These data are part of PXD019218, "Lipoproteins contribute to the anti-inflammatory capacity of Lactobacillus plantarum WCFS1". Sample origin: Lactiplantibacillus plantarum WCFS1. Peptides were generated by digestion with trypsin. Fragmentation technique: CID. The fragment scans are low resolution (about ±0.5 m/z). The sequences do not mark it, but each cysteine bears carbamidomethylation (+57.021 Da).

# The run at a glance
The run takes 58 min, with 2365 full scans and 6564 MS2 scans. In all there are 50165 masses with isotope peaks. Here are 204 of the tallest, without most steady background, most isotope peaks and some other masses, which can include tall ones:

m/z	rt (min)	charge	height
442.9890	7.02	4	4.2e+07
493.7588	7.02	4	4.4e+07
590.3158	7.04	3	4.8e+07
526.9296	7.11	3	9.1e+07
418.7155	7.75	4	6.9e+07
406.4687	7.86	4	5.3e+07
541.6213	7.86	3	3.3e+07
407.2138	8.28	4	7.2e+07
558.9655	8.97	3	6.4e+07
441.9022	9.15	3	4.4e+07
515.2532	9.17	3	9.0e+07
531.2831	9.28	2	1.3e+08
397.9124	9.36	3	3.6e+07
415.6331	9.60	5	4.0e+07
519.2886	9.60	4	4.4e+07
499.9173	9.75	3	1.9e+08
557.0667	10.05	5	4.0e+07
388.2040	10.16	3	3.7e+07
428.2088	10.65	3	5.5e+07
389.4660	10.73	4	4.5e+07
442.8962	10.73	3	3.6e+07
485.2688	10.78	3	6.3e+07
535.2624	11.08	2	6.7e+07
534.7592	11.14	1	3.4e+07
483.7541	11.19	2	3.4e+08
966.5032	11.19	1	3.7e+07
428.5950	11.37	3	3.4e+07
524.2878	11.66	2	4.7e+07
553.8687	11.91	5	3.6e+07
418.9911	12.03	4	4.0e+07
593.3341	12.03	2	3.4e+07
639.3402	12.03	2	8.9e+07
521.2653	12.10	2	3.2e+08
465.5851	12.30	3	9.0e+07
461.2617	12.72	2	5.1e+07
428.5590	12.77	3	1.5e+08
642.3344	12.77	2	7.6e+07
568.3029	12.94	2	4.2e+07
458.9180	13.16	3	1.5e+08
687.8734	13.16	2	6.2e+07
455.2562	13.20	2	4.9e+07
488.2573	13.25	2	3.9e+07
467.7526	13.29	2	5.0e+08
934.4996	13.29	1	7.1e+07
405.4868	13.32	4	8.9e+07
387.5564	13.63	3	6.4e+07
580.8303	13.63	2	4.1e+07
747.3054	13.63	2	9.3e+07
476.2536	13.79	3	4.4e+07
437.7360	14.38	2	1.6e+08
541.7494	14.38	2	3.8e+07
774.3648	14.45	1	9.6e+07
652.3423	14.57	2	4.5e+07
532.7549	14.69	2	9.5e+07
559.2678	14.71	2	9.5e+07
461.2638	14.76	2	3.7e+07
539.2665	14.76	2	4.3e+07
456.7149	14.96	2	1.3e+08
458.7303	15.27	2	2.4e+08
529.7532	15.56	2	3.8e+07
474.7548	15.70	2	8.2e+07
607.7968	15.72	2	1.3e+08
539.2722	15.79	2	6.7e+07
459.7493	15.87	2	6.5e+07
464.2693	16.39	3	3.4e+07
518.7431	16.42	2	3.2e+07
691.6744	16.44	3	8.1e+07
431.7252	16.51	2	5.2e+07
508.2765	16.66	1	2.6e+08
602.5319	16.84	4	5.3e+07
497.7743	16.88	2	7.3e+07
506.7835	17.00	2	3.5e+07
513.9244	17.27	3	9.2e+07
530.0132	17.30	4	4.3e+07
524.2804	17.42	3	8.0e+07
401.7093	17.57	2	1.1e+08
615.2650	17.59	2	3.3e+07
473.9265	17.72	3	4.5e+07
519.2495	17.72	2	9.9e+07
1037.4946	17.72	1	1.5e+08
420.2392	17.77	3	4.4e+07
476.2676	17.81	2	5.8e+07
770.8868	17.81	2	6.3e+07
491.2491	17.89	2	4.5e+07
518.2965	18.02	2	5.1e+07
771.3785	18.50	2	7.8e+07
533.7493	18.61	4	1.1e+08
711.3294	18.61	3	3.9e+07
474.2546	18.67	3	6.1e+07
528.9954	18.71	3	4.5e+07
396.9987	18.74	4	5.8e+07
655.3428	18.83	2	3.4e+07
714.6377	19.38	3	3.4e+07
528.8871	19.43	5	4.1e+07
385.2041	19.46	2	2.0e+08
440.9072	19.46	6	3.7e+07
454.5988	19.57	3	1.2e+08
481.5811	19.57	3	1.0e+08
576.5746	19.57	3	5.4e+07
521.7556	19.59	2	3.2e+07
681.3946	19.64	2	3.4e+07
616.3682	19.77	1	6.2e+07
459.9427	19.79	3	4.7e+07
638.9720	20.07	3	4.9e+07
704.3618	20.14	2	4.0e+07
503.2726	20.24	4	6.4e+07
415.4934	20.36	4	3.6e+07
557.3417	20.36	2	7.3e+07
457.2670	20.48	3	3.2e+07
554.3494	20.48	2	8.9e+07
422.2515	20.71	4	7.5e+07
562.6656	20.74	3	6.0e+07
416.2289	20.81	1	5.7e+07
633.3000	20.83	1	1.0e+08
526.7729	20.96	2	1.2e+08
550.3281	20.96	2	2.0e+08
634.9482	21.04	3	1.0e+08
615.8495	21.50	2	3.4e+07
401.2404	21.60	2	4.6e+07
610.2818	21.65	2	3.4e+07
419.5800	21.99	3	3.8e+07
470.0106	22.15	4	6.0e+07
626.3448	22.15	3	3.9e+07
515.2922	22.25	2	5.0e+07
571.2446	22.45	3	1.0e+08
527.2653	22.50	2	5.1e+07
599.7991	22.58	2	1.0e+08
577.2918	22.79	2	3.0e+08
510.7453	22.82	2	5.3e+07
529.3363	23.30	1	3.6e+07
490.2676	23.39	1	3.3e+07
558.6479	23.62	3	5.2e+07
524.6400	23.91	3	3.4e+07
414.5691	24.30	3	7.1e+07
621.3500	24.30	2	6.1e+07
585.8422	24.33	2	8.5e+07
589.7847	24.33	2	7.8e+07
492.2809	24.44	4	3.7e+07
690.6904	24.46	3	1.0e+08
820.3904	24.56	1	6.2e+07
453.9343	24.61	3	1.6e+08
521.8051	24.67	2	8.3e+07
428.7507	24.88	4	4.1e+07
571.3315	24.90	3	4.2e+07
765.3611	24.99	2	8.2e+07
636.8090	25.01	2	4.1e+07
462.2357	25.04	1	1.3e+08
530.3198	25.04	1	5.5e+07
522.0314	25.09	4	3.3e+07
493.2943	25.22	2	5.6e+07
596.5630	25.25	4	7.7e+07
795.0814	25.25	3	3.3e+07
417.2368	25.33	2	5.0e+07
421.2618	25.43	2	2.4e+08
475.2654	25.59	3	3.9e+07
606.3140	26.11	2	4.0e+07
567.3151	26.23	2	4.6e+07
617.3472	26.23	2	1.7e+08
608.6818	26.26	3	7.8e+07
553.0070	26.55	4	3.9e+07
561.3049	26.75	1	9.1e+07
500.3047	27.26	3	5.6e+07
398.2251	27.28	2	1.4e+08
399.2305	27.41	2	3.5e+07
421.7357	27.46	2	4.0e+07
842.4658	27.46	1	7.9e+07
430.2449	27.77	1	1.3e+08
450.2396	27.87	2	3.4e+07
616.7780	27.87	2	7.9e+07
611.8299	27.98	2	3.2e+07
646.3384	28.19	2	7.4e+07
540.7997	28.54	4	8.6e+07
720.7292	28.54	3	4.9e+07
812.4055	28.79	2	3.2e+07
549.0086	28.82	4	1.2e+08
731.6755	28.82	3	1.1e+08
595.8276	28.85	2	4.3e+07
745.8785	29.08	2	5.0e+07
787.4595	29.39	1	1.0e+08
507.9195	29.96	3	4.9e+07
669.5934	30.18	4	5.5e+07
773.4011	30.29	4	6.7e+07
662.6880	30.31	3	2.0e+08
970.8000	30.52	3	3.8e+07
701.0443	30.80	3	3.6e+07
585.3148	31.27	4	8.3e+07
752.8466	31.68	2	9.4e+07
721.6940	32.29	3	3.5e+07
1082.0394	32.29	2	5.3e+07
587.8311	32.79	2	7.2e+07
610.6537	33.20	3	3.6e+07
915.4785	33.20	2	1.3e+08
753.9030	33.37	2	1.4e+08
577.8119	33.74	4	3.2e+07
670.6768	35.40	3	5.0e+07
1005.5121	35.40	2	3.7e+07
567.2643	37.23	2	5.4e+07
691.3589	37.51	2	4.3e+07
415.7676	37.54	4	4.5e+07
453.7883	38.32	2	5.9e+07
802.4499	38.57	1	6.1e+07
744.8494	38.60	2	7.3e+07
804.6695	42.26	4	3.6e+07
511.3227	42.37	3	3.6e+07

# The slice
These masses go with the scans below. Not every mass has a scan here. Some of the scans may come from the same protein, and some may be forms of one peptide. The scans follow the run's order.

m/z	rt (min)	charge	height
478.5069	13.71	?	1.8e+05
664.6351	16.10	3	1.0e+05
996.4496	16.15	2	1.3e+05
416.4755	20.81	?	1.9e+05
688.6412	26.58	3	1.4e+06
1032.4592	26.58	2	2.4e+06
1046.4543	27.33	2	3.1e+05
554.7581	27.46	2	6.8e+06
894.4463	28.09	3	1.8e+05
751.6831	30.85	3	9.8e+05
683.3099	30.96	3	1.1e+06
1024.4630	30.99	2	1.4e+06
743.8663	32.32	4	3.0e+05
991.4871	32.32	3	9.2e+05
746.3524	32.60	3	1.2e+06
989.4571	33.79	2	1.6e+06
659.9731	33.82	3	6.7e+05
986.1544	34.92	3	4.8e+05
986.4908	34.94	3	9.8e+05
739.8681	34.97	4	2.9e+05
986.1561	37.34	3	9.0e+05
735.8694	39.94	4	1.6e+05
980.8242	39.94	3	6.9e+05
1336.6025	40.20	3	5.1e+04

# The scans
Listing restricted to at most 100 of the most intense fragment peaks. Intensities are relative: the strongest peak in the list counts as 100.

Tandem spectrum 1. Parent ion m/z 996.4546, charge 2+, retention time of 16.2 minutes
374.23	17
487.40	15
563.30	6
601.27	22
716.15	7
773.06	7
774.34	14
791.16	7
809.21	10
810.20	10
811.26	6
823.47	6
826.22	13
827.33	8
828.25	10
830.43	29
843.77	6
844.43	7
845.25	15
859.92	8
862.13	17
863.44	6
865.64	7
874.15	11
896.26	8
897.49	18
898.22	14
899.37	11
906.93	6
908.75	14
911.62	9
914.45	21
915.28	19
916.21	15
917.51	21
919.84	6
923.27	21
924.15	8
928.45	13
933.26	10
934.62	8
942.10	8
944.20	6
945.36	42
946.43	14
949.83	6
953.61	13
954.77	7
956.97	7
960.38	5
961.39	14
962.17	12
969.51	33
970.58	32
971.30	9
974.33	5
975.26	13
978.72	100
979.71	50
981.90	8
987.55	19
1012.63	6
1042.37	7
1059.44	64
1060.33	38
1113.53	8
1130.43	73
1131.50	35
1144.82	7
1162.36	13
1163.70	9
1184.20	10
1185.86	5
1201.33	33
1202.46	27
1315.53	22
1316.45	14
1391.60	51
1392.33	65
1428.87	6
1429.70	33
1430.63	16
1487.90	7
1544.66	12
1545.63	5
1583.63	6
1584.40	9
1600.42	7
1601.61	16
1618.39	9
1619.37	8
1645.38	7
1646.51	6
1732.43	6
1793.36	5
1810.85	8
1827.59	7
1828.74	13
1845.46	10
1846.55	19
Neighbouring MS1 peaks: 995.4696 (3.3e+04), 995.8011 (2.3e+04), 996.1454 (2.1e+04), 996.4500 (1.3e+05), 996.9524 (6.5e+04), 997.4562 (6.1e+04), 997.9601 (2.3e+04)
Proposed sequence: ASSTTDNNAANDNDNLNIK
Match probability: 99%
Annotated peaks: y3 = 374.23; y4 = 487.40; b6 = 563.30; y5 = 601.27; y6 = 716.15; b8-17 = 774.34; b8 = 791.16; y15^2 = 823.47; y7 = 830.43; b9-18 = 844.43; b9-17 = 845.25; b9 = 862.13; y16^2 = 874.15; y17^2 = 917.51; y8-17 = 928.45; b10 = 933.26; y8 = 945.36; y8 13C = 946.43; precursor-18^2 = 987.55; y9-17 = 1042.37; y9 = 1059.44; y9 13C = 1060.33; y10-17 = 1113.53; y10 = 1130.43; y10 13C = 1131.50; b12 = 1162.36; y11 = 1201.33; y11 13C = 1202.46; y12 = 1315.53; y12 13C = 1316.45; b14 = 1391.60; y13 = 1429.70; y13 13C = 1430.63; y14 = 1544.66; y14 13C = 1545.63; b16-17 = 1601.61; b16 = 1618.39; b16 13C = 1619.37; b18-18 = 1827.59; b18-17 = 1828.74

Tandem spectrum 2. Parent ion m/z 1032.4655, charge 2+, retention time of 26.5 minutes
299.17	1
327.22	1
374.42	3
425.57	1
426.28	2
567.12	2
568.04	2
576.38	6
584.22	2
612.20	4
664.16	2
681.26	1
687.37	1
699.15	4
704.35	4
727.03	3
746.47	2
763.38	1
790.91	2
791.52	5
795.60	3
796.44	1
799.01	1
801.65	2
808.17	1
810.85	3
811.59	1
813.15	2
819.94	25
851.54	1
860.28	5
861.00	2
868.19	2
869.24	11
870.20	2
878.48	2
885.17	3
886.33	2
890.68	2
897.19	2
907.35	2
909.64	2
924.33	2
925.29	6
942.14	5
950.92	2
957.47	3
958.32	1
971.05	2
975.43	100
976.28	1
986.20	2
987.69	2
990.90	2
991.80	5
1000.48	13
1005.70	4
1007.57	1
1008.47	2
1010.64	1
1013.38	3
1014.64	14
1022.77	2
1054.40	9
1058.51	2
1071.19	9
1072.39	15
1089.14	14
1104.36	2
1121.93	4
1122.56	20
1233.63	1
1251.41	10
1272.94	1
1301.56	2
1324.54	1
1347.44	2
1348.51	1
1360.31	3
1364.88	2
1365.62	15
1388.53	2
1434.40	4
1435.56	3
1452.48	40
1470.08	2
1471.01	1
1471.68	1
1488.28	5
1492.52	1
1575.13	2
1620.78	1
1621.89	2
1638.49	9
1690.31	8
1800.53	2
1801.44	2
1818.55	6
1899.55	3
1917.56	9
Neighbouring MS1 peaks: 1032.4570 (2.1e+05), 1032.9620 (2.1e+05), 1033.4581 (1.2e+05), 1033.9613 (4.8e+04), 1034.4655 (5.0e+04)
Proposed sequence: YYVWSNEM[Oxidation]PSSQSDGAVK
Match probability: 99%
Annotated peaks: y6 = 576.38; b4 = 612.20; b5 = 699.15; y7 = 704.35; y15-18^2 = 810.85; y15^2 = 819.94; y16^2 = 869.24; b7-18 = 924.33; b7-17 = 925.29; b7 = 942.14; y17^2 = 950.92; y10-18 = 957.47; y10 = 975.43; y10 13C = 976.28; b8-18 = 1071.19; b8-17 = 1072.39; b8 = 1089.14; y11 = 1122.56; y12 = 1251.41; y13-18 = 1347.44; b11 = 1360.31; y13 = 1365.62; y14-18 = 1434.40; y14 = 1452.48; b12 = 1488.28; y15 = 1638.49; b14 = 1690.31; b16 = 1818.55; b17-18 = 1899.55; b17 = 1917.56

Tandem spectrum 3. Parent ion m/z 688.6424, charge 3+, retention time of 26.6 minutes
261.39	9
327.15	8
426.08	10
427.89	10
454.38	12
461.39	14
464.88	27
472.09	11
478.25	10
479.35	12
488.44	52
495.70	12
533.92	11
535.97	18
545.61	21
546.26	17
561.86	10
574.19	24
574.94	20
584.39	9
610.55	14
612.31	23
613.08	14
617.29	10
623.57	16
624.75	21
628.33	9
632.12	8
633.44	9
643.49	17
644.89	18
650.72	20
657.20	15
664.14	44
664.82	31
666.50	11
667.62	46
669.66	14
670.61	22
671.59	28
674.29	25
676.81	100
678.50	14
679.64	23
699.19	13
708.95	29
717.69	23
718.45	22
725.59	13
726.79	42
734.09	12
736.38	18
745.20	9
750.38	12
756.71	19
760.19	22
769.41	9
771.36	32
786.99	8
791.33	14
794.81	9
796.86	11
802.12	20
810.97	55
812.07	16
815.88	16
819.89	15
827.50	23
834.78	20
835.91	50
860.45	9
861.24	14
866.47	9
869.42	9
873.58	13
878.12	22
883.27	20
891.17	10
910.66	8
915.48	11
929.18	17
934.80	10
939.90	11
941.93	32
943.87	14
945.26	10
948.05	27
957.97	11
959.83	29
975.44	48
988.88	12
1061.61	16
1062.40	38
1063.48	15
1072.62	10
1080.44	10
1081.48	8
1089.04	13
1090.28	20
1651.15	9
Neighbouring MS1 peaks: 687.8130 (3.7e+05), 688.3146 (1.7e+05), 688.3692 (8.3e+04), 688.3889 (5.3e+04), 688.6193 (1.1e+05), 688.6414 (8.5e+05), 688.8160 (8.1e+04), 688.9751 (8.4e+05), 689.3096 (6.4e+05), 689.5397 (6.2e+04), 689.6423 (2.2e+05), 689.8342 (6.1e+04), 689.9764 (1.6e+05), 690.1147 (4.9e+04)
Same neutral mass as scan 2, in a different charge state and at about the same time. Recurring here: scan 2's b4, b5, y10, y15^2 and y16^2.
Proposed sequence: YYVWSNEM[Oxidation]PSSQSDGAVK
Match probability: 90%
Annotated peaks: b2 = 327.15; b3 = 426.08; y10^2 = 488.44; y11^2 = 561.86; b4 = 612.31; b5 = 699.19; y14^2 = 726.79; y8 = 791.33; y15-18^2 = 810.97; y15^2 = 819.89; y16^2 = 869.42; y9 = 878.12; y17-18^2 or b7 = 941.93; y10 = 975.44

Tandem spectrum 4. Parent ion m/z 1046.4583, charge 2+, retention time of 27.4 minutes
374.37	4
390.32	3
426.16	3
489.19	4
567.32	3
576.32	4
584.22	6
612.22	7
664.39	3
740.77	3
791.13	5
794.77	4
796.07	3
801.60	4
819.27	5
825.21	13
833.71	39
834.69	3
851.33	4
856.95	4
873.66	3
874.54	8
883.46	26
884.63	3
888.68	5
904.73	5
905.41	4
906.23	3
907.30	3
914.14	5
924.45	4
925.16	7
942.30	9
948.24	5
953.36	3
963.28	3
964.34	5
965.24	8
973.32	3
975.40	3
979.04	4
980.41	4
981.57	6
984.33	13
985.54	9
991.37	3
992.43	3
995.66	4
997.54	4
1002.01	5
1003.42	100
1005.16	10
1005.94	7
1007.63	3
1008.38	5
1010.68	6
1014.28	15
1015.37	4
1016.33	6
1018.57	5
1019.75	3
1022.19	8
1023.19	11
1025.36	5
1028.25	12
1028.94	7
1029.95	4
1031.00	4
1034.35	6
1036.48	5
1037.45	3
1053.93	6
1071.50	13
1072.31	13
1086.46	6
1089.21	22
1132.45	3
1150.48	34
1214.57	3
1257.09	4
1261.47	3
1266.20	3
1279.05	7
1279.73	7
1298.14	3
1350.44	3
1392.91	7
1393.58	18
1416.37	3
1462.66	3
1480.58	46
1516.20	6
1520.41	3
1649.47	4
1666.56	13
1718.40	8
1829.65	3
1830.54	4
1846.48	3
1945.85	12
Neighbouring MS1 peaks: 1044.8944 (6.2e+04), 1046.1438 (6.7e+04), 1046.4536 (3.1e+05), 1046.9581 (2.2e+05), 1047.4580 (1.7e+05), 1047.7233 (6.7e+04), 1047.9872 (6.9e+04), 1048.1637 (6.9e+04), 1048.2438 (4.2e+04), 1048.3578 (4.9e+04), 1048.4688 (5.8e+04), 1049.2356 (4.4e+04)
Proposed sequence: no peptide assigned

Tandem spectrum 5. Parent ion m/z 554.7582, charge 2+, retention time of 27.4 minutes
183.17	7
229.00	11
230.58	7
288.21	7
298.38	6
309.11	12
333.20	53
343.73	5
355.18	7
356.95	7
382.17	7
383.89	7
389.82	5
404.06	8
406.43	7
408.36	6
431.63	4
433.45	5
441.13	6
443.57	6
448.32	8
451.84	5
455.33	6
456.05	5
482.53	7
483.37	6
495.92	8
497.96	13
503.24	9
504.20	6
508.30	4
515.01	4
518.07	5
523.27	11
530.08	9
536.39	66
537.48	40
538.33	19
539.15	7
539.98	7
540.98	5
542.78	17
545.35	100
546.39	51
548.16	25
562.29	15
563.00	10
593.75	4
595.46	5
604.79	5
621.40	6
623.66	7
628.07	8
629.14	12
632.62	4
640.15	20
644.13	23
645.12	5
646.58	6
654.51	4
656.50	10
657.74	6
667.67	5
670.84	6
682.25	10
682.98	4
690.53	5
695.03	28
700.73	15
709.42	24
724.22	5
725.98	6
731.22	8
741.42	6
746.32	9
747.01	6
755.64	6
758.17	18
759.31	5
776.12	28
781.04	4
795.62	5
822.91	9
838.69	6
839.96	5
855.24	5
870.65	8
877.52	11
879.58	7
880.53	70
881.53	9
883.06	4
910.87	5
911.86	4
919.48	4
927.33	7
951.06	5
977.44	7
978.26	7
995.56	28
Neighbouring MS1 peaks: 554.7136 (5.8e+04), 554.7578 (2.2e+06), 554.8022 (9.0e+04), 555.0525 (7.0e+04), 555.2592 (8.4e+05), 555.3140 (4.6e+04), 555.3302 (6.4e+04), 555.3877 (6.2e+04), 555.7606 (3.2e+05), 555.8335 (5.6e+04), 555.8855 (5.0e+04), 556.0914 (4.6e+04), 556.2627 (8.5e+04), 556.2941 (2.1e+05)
Proposed sequence: IDGNFNDWK
Match probability: 99%
Annotated peaks: b2 = 229.00; y2 = 333.20; b4-18 = 382.17; y3 = 448.32; y4 = 562.29; y5 = 709.42; b7 = 776.12; y7 = 880.53; y7 13C = 881.53; y8-18 = 977.44; y8 = 995.56

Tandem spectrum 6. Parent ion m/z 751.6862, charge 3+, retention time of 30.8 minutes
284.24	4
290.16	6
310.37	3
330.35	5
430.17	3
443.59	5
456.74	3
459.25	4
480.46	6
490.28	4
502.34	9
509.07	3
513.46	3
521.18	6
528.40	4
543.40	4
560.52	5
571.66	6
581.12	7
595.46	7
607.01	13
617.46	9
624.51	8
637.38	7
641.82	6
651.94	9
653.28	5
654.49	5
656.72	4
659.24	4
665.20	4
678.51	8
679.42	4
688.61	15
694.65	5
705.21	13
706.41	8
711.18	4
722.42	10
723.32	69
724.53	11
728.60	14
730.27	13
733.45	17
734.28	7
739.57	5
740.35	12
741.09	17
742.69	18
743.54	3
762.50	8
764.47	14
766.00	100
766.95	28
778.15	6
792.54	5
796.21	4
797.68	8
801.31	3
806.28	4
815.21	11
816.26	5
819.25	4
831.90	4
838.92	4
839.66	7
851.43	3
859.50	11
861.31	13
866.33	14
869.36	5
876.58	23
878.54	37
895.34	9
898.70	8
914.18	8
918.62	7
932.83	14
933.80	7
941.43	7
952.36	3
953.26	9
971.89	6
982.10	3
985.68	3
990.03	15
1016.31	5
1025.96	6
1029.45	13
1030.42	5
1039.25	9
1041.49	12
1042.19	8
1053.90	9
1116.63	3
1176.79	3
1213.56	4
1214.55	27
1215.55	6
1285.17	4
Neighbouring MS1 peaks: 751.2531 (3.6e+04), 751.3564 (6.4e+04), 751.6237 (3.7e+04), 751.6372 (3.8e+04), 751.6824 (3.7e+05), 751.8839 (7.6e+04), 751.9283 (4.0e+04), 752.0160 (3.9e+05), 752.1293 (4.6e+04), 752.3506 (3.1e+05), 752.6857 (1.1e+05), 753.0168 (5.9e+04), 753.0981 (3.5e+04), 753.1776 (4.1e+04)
Proposed sequence: M[Oxidation]KYGQVPGYGDYNFDIGGQK
Match probability: 99%
Annotated peaks: y5 = 502.34; b11^2 = 607.01; y6 = 617.46; b12^2 = 688.61; b6-18 = 705.21; b6 = 723.32; y7 = 764.47; y14^2 = 766.00; y15^2 = 815.21; b8-18 = 859.50; b15^2 = 876.58; y8 = 878.54; b16^2 = 932.83; y9 = 1041.49; b19^2 or y19^2 = 1053.90; y11 = 1213.56

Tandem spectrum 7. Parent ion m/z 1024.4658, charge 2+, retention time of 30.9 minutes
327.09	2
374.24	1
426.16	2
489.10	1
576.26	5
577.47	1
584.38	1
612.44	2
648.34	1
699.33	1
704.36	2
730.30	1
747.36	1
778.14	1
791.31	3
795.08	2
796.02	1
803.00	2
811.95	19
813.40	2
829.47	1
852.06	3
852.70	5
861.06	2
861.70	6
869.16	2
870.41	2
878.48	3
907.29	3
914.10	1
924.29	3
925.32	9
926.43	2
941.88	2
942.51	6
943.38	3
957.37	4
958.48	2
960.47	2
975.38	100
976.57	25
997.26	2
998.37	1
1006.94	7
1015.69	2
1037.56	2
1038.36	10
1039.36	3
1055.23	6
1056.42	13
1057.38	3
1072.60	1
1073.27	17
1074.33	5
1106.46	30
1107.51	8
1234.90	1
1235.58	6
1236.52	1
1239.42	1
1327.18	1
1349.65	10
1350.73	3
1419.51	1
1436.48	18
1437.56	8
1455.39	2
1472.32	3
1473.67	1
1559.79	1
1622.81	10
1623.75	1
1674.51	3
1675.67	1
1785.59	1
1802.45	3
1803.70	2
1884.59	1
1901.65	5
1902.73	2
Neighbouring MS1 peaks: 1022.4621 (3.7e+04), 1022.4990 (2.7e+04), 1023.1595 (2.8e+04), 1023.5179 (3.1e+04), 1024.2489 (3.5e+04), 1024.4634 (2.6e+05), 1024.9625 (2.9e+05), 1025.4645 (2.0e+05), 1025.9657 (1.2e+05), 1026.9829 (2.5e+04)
Against scan 3, this peptide measures about 15.99 Da lighter. Recurring here: scan 3's y8, y9 and y10. Shifted by that mass, divided by the ion's charge: that scan's y15^2 to 811.95.
Proposed sequence: YYVWSNEMPSSQSDGAVK
Match probability: 99%
Annotated peaks: y6 = 576.26; y7 = 704.36; y8 = 791.31; y15^2 = 811.95; b6 = 813.40; y9 = 878.48; b7-18 = 924.29; b7-17 = 925.32; b7-17 13C = 926.43; b7 = 942.51; b7 13C = 943.38; y10-18 = 957.37; y10 = 975.38; y10 13C = 976.57; b8-18 = 1055.23; b8-17 = 1056.42; b8-17 13C = 1057.38; b8 = 1073.27; b8 13C = 1074.33; y11 = 1106.46; y11 13C = 1107.51; y12 = 1235.58; y12 13C = 1236.52; y13 = 1349.65; y13 13C = 1350.73; y14 = 1436.48; y14 13C = 1437.56; b12 = 1472.32; y15 = 1622.81; y15 13C = 1623.75; b14 = 1674.51; b14 13C = 1675.67; b16 = 1802.45; b17 = 1901.65; b17 13C = 1902.73

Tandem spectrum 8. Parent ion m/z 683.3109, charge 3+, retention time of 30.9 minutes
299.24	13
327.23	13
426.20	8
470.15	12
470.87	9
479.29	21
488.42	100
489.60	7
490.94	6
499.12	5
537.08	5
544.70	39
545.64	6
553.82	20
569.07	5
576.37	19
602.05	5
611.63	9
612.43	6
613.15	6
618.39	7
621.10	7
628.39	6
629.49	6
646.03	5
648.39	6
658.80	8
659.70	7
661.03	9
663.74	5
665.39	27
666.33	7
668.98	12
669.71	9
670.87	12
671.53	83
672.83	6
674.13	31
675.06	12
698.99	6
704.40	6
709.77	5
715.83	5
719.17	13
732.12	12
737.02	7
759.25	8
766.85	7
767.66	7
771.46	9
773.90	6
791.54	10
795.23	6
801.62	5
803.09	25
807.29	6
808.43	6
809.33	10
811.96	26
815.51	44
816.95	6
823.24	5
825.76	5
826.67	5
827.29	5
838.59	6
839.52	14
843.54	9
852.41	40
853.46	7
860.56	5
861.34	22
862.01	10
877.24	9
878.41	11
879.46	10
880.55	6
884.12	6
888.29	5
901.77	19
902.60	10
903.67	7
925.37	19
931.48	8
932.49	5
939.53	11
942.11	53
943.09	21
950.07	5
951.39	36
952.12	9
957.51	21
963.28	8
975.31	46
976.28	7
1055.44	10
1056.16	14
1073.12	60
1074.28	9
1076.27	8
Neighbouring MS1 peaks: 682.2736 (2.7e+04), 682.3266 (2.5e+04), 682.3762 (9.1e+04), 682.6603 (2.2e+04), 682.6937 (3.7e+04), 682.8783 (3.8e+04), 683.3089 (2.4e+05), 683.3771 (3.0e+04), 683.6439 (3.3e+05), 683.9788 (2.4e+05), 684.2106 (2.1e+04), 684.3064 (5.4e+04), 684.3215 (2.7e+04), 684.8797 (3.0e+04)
The same neutral mass as scan 7, at another charge and at about the same time. Shared peaks include that scan's b8, y9, y10 and y15^2.
Proposed sequence: YYVWSNEMPSSQSDGAVK
Match probability: 99%
Annotated peaks: b3 = 426.20; y10^2 = 488.42; y11^2 = 553.82; y12^2 = 618.39; y14^2 = 719.17; b6-18 = 795.23; y15^2 = 811.96; y16-18^2 = 852.41; y9 = 878.41; b16^2 = 901.77; b17^2 = 951.39; y10 = 975.31; y10 13C = 976.28; b8 = 1073.12; b8 13C = 1074.28

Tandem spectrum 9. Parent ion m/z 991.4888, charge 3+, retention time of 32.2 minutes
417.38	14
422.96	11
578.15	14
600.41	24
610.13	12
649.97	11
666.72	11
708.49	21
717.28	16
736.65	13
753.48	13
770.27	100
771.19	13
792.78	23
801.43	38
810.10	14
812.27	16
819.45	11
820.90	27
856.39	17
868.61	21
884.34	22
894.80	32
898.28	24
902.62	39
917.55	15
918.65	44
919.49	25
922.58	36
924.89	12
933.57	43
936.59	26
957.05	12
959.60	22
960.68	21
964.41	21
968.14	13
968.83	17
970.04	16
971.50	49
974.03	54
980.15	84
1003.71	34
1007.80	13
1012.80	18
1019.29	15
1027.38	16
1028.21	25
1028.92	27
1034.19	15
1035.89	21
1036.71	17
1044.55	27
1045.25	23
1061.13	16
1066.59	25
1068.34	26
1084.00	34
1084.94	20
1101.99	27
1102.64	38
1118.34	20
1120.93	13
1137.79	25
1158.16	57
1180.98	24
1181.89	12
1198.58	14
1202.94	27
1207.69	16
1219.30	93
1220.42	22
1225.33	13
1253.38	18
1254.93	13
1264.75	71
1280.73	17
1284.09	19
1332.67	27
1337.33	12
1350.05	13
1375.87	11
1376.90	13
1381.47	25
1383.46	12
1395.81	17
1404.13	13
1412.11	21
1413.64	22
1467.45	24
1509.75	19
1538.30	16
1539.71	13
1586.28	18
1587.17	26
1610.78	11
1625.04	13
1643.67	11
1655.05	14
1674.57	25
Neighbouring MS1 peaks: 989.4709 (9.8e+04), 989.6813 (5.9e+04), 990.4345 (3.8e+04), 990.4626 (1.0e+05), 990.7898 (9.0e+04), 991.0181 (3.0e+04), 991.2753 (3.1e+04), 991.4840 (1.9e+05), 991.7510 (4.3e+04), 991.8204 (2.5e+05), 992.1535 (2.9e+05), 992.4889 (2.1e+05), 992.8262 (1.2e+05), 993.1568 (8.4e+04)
Proposed sequence: VDLSKFDISTM[Oxidation]TGQTITM[Oxidation]SNPNIGNQK
Match probability: 99%
Annotated peaks: y13^2 = 717.28; y7 = 770.27; y7 13C = 771.19; y15^2 = 810.10; b15^2 = 820.90; y8 = 884.34; b8 = 918.65; b8 13C = 919.49; y9 = 971.50; y19^2 = 1028.21; b19^2 = 1045.25; b20^2 = 1101.99; y10 = 1118.34; b22^2 = 1207.69; y11 = 1219.30; y11 13C = 1220.42; y12 = 1332.67; b26^2 = 1413.64; b14 = 1539.71

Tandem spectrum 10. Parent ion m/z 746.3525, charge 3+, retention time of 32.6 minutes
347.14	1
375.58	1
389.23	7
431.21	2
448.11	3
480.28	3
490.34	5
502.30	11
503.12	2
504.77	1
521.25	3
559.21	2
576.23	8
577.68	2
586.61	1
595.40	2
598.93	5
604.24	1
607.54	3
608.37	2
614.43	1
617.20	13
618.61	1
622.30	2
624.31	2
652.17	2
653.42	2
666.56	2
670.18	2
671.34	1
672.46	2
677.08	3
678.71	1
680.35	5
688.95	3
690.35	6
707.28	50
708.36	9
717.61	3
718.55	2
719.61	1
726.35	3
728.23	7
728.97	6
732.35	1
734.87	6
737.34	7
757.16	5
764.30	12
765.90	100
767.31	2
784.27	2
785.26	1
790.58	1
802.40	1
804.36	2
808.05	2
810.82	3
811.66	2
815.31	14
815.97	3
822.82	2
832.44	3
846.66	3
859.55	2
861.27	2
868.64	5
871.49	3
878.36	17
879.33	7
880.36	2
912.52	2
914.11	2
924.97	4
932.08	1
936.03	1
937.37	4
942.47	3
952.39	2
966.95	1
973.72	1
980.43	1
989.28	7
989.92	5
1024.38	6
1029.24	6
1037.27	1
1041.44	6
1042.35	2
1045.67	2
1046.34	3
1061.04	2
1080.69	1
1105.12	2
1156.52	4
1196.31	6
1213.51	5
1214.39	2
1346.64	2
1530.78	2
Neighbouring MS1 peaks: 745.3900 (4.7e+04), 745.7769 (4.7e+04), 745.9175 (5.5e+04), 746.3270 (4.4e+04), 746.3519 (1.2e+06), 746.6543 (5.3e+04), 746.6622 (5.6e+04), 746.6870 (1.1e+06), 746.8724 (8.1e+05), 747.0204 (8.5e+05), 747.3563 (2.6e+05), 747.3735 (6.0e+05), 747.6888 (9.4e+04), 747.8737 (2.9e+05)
Compared with scan 6, the neutral mass is about 16.00 Da lighter. Recurring here: scan 6's y5, y6, y7, y8, y9, y11, y14^2 and y15^2. Moved by the same mass, divided by the ion's charge: scan 6's b6 to 707.28, b16^2 to 924.97.
Proposed sequence: MKYGQVPGYGDYNFDIGGQK
Match probability: 99%
Annotated peaks: y4 = 389.23; b4 = 480.28; y5 = 502.30; y5 13C = 503.12; y9^2 = 521.25; y6 = 617.20; y12^2 = 688.95; b6-17 = 690.35; b6 = 707.28; b6 13C = 708.36; b13^2 = 737.34; y7 = 764.30; y14^2 = 765.90; b14^2 = 810.82; y15^2 = 815.31; y8 = 878.36; b16^2 = 924.97; y9 = 1041.44; y9 13C = 1042.35; y10 = 1156.52; y11 = 1213.51; y11 13C = 1214.39

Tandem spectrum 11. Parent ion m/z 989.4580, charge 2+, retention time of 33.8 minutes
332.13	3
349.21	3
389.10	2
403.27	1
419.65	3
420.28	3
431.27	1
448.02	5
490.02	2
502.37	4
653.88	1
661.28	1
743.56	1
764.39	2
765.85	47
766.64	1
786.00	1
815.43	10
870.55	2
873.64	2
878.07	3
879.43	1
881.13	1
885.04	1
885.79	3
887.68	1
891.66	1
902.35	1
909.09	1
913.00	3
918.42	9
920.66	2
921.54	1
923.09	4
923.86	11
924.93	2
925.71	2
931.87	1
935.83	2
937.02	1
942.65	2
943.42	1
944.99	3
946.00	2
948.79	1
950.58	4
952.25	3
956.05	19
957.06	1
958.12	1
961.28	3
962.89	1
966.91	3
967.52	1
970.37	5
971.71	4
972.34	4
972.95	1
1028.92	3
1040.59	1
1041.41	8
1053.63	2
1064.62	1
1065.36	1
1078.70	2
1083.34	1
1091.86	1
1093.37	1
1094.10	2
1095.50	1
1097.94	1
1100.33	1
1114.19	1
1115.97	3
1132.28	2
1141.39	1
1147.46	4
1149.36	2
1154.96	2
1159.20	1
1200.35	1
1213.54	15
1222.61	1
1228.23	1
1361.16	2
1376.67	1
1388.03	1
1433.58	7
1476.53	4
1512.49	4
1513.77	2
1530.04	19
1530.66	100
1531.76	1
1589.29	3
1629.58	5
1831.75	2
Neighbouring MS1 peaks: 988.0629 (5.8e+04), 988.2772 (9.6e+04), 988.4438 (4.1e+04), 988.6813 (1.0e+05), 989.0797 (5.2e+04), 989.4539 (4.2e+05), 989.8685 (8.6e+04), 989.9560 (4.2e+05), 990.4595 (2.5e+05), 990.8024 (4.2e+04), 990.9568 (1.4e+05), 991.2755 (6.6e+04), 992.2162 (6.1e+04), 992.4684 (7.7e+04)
Against scan 10, this peptide measures about 259.13 Da lighter. The peaks in common include that scan's y4, y5, y7, y9, y11, y14^2 and y15^2. Shifted by that mass: that scan's b6 to 448.02 (b4 here).
Proposed sequence: YGQVPGYGDYNFDIGGQK
Match probability: 99%
Annotated peaks: b3 = 349.21; y4 = 389.10; a4 = 420.28; b4 = 448.02; y5 = 502.37; y7 = 764.39; y14^2 = 765.85; y15^2 = 815.43; y9 = 1041.41; y11 = 1213.54; y13 = 1433.58; b13 = 1476.53; y14-18 = 1512.49; y14 = 1530.66; y14 13C = 1531.76

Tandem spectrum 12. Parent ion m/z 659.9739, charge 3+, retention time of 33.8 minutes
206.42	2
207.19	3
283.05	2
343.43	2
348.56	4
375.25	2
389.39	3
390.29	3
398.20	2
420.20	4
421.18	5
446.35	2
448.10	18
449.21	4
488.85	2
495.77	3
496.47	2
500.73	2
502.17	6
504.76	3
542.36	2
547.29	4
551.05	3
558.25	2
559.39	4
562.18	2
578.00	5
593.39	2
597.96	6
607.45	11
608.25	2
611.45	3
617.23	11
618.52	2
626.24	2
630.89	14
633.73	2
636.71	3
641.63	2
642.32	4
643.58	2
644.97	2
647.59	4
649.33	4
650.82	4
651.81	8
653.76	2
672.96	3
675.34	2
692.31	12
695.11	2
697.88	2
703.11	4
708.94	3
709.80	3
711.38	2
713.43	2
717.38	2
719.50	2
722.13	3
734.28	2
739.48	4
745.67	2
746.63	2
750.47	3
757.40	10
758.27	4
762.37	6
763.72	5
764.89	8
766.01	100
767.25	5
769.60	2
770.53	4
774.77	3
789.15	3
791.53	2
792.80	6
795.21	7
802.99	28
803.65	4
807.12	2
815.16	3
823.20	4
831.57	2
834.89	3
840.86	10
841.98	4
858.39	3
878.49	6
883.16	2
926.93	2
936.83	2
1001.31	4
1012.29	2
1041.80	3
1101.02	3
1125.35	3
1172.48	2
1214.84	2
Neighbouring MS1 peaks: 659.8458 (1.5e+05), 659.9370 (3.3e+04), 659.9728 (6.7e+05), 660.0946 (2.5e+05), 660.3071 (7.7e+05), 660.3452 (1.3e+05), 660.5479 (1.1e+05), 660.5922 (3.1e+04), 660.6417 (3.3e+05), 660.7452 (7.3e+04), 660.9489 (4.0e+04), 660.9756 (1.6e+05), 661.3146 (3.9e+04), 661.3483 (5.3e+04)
The same neutral mass as scan 11, in a different charge state and at about the same time. Recurring here: scan 11's b4, y5 and y14^2.
Proposed sequence: YGQVPGYGDYNFDIGGQK
Match probability: 99%
Annotated peaks: b4 = 448.10; b4 13C = 449.21; y5 = 502.17; y11^2 = 607.45; y6 = 617.23; y13^2 = 717.38; y14^2 = 766.01; y8 = 878.49

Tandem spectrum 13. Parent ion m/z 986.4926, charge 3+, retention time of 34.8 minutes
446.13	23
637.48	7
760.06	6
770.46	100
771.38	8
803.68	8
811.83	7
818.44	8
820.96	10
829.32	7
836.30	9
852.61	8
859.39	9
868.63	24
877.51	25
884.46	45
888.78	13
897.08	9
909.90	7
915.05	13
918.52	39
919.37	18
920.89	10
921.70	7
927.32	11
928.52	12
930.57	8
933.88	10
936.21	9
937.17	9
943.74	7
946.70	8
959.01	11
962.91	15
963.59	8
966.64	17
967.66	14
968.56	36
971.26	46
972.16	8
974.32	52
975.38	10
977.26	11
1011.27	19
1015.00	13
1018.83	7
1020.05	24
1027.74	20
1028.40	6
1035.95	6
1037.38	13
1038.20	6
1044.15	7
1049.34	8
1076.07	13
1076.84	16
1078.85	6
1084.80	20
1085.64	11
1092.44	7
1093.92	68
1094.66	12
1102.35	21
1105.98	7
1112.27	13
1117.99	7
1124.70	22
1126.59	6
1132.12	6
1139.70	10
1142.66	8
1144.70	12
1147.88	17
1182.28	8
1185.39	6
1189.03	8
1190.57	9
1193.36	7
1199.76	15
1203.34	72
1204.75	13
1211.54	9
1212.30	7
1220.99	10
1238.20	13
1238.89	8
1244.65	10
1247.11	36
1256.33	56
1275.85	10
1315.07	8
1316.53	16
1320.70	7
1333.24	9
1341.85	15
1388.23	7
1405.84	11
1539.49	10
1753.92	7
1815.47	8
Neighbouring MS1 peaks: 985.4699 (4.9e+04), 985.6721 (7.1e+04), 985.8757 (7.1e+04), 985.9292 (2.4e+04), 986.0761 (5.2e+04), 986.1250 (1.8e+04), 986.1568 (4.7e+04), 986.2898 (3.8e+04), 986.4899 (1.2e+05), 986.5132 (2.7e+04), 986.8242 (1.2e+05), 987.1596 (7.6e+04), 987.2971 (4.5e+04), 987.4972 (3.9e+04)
Proposed sequence: VDLSKFDISTM[Oxidation]TGQTITMSNPNIGNQK as its M+1 isotope
Match probability: 99%
Annotated peaks: y4 = 446.13; y7 or b14^2 = 770.46; b15-18^2 = 811.83; b15^2 = 820.96; y16^2 = 852.61; b16^2 = 877.51; y8 = 884.46; y25^3 = 915.05; b8 = 918.52; b8 13C = 919.37; y9 = 971.26; y9 13C = 972.16; y19^2 = 1020.05; b19^2 = 1037.38; y20^2 = 1076.84; b20^2 = 1093.92; y10 = 1102.35; b21^2 = 1142.66; y11-18 = 1185.39; b22-18^2 = 1190.57; b22^2 = 1199.76; y11 = 1203.34; b23-18^2 = 1247.11; b23^2 = 1256.33; y24^2 = 1315.07; y12 = 1316.53; b25^2 = 1341.85; b26^2 = 1405.84; b14 = 1539.49; b16 = 1753.92

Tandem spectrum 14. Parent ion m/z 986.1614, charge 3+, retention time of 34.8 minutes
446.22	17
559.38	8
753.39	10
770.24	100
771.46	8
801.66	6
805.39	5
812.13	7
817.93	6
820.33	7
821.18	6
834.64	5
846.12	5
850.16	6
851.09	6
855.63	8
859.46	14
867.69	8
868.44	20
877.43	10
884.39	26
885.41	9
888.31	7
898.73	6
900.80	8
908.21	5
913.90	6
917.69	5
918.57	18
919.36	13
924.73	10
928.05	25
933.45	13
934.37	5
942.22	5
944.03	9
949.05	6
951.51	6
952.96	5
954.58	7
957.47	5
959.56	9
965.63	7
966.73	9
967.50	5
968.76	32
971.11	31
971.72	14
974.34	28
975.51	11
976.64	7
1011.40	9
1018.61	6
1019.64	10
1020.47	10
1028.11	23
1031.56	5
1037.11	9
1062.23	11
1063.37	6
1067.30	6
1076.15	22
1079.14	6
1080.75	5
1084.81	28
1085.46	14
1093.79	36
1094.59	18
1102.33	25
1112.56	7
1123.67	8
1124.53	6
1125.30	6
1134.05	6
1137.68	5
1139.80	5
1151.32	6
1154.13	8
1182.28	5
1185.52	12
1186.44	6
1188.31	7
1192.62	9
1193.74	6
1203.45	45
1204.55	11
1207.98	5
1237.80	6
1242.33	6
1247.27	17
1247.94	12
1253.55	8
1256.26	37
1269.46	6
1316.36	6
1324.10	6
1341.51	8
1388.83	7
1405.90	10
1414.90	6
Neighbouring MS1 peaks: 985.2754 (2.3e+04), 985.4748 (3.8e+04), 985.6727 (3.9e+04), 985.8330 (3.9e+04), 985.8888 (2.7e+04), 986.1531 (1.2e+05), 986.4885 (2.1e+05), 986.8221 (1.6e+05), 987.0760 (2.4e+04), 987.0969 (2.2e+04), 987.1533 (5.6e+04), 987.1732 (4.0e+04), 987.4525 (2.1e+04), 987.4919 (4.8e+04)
Relative to scan 9, the neutral mass is about 15.98 Da lighter. The peaks in common include that scan's b8, y7, y8 and y9. Shifted by that mass, divided by the ion's charge: that scan's b19^2 to 1037.11, b20^2 to 1093.79, b26^2 to 1405.90, y10 to 1102.33, y11 to 1203.45.
Proposed sequence: VDLSKFDISTM[Oxidation]TGQTITMSNPNIGNQK
Match probability: 99%
Annotated peaks: y4 = 446.22; y5 = 559.38; y7-17 = 753.39; y7 = 770.24; b7 = 805.39; b16-18^2 = 868.44; b16^2 = 877.43; y8 = 884.39; y8 13C = 885.41; b8 = 918.57; b17^2 = 928.05; y9 = 971.11; b19-18^2 = 1028.11; b19^2 = 1037.11; b20^2 = 1093.79; y10 = 1102.33; y11-18 = 1185.52; y11 = 1203.45; y11 13C = 1204.55; b11 = 1253.55; b23^2 = 1256.26; b25^2 = 1341.51; b26^2 = 1405.90

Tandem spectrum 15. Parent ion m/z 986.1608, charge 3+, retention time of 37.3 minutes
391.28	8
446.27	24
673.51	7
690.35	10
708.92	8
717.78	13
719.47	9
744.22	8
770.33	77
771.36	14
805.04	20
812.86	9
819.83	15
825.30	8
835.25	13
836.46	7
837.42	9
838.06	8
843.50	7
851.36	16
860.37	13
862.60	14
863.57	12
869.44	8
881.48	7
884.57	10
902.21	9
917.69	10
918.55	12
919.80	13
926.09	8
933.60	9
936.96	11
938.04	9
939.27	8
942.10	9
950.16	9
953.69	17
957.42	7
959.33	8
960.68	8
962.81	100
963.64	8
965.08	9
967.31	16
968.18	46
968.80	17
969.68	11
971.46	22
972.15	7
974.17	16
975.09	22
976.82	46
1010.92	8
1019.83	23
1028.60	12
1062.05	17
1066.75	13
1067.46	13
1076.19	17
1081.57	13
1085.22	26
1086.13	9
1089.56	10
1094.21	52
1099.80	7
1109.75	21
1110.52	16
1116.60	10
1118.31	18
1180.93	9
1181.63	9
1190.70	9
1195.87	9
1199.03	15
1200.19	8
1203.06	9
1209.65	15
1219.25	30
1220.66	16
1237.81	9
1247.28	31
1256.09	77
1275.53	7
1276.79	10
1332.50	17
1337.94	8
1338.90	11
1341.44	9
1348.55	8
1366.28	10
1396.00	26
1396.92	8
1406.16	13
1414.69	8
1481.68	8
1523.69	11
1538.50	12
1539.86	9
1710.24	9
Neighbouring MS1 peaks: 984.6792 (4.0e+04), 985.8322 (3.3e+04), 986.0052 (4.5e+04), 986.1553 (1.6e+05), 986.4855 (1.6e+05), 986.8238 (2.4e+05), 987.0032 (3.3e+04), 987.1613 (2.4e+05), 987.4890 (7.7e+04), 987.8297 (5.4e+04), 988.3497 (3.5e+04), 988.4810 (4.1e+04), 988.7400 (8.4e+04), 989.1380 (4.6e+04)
Same precursor as scan 14, but 2 min later. A modification may sit on another residue here, which would move the fragments between the two sites. The peaks in common include scan 14's b8, b20^2, b23^2, b25^2, y4, y7 and y9.
Proposed sequence: VDLSKFDISTMTGQTITM[Oxidation]SNPNIGNQK
Match probability: 99%
Annotated peaks: y4 = 446.27; b6 = 690.35; y7 = 770.33; y7 13C = 771.36; b15^2 = 812.86; y16^2 or b16-18^2 = 860.37; b16^2 = 869.44; b8 = 918.55; b17^2 = 919.80; y17^2 = 926.09; y9 = 971.46; y18^2 = 976.82; y19^2 = 1019.83; b20^2 = 1094.21; y10 = 1118.31; b23-18^2 = 1247.28; b23^2 = 1256.09; b24-18^2 = 1275.53; y12 = 1332.50; b25^2 = 1341.44; b14 = 1523.69

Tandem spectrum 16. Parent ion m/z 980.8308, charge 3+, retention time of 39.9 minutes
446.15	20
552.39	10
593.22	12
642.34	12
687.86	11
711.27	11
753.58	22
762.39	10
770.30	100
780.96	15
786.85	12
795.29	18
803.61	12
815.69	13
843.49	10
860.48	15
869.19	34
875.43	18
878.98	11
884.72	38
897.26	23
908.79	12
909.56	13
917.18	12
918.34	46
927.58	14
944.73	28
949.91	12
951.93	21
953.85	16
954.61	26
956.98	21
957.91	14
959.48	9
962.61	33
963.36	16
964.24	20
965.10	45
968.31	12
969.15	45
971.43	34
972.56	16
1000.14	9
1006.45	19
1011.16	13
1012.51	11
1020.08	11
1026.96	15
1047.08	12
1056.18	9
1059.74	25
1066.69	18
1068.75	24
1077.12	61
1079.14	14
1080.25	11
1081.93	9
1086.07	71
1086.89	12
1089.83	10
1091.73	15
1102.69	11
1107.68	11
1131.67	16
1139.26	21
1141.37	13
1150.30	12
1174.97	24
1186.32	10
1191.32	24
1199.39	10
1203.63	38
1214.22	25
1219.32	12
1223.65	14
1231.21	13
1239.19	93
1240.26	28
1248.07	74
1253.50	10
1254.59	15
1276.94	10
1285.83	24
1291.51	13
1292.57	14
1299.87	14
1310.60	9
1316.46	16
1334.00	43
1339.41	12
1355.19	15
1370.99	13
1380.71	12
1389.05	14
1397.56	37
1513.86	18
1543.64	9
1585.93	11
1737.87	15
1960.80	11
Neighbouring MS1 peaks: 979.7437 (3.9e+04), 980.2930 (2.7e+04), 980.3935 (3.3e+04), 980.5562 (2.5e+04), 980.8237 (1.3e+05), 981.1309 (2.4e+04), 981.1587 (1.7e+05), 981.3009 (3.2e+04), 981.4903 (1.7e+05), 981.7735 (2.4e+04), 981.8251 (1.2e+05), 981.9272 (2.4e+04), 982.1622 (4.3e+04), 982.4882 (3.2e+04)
Compared with scan 15, the neutral mass is about 15.99 Da lighter. Recurring here: scan 15's b16^2, y4, y7 and y9. Shifted by that mass, divided by the ion's charge: scan 15's b20^2 to 1086.07, b23^2 to 1248.07, y12 to 1316.46.
Proposed sequence: VDLSKFDISTMTGQTITMSNPNIGNQK
Match probability: 99%
Annotated peaks: y4 = 446.15; b14^2 = 762.39; y7 = 770.30; b16^2 = 869.19; y8 = 884.72; b8 or y17^2 = 918.34; y18^2 = 968.31; y9 = 971.43; y9 13C = 972.56; b19-18^2 = 1020.08; y20^2 = 1068.75; b20-18^2 = 1077.12; b20^2 = 1086.07; y22^2 = 1199.39; y11 = 1203.63; b23-18^2 = 1239.19; b23^2 = 1248.07; b24^2 = 1276.94; y12 = 1316.46; b25^2 = 1334.00; b26^2 = 1397.56; b16 = 1737.87

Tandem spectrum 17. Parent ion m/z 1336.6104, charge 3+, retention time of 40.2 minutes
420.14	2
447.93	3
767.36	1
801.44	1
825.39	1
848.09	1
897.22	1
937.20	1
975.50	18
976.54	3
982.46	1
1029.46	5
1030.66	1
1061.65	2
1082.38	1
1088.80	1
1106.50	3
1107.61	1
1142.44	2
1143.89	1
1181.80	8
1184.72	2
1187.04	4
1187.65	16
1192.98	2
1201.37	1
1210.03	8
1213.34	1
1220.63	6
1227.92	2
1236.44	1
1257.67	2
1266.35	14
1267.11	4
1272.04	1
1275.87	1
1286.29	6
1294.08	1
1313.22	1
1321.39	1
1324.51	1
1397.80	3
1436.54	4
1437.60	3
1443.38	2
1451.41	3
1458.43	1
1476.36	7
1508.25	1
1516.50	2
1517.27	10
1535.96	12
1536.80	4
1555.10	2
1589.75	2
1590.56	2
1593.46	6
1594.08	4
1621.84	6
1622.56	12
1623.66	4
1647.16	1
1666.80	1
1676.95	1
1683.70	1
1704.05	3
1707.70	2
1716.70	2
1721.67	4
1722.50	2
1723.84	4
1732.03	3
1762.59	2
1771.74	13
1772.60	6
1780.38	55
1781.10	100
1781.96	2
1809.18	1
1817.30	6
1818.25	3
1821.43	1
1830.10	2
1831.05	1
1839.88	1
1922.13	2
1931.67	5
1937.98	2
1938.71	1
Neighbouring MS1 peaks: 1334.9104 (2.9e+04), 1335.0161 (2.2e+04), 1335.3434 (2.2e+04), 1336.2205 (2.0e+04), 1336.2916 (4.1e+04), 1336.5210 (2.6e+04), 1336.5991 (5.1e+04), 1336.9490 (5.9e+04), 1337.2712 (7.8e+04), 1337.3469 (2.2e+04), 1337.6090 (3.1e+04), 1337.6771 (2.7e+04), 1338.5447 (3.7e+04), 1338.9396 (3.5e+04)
Proposed sequence: YGQVPGYGDYNFDIGGQKYYVWSN[Deamidated]EMPSSQSDGAVK
Match probability: 60%
Competing matches: YGQVPGYGDYNFDIGGQKYYVWSNEMPSSQSDGAVK as its M+1 isotope, probability 10%; YGQVPGYGDYNFDIGGQKYYVWSNEMPSSQ[Deamidated]SDGAVK, probability 10%
Annotated peaks (top candidate): y10 = 975.50; y10 13C = 976.54; y11 = 1106.50; y11 13C = 1107.61; y32^3 = 1187.65; y22^2 = 1210.03; y33^3 = 1220.63; y23^2 = 1266.35; b22^2 = 1286.29; y25^2 = 1397.80; b26^2 = 1517.27; y27^2 = 1535.96; y29^2 = 1622.56; y30^2 = 1704.05; y32-18^2 = 1771.74; y32^2 = 1781.10

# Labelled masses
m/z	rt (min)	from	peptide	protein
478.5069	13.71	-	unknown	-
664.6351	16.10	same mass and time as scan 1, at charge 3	ASSTTDNNAANDNDNLNIK	Extracellular protein, cell-wall anchored (F9UQ85)
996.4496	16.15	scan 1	ASSTTDNNAANDNDNLNIK	Extracellular protein, cell-wall anchored (F9UQ85)
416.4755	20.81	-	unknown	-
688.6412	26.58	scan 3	YYVWSNEM[Oxidation]PSSQSDGAVK	Extracellular protein, cell-wall anchored (F9UQ85)
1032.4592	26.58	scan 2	YYVWSNEM[Oxidation]PSSQSDGAVK	Extracellular protein, cell-wall anchored (F9UQ85)
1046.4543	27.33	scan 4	unknown	-
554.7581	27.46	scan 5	IDGNFNDWK	Extracellular protein, cell-wall anchored (F9UQ85)
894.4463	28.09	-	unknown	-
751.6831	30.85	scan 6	M[Oxidation]KYGQVPGYGDYNFDIGGQK	Extracellular protein, cell-wall anchored (F9UQ85)
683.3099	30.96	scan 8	YYVWSNEMPSSQSDGAVK	Extracellular protein, cell-wall anchored (F9UQ85)
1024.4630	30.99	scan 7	YYVWSNEMPSSQSDGAVK	Extracellular protein, cell-wall anchored (F9UQ85)
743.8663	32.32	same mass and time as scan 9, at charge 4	VDLSKFDISTM[Oxidation]TGQTITM[Oxidation]SNPNIGNQK	Extracellular protein, cell-wall anchored (F9UQ85)
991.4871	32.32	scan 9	VDLSKFDISTM[Oxidation]TGQTITM[Oxidation]SNPNIGNQK	Extracellular protein, cell-wall anchored (F9UQ85)
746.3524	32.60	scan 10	MKYGQVPGYGDYNFDIGGQK	Extracellular protein, cell-wall anchored (F9UQ85)
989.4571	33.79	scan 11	YGQVPGYGDYNFDIGGQK	Extracellular protein, cell-wall anchored (F9UQ85)
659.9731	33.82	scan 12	YGQVPGYGDYNFDIGGQK	Extracellular protein, cell-wall anchored (F9UQ85)
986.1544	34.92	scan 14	VDLSKFDISTM[Oxidation]TGQTITMSNPNIGNQK	Extracellular protein, cell-wall anchored (F9UQ85)
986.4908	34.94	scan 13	VDLSKFDISTM[Oxidation]TGQTITMSNPNIGNQK as its M+1 isotope	Extracellular protein, cell-wall anchored (F9UQ85)
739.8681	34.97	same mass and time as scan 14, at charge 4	VDLSKFDISTM[Oxidation]TGQTITMSNPNIGNQK	Extracellular protein, cell-wall anchored (F9UQ85)
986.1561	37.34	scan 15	VDLSKFDISTMTGQTITM[Oxidation]SNPNIGNQK	Extracellular protein, cell-wall anchored (F9UQ85)
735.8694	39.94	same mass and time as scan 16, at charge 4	VDLSKFDISTMTGQTITMSNPNIGNQK	Extracellular protein, cell-wall anchored (F9UQ85)
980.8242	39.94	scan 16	VDLSKFDISTMTGQTITMSNPNIGNQK	Extracellular protein, cell-wall anchored (F9UQ85)
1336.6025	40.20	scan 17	YGQVPGYGDYNFDIGGQKYYVWSN[Deamidated]EMPSSQSDGAVK (uncertain)	Extracellular protein, cell-wall anchored (F9UQ85), if the peptide is right

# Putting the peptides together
- Scans 1, 2, 3, 5, 6, 7, 8, 9, 10, 11, 12, 13, 14, 15 and 16: 6 peptides of Extracellular protein, cell-wall anchored (lp_2145, F9UQ85). These scans cover residues 236-263, 290-327 and 363-389 of its 433 residues. Scan 17 may belong here too.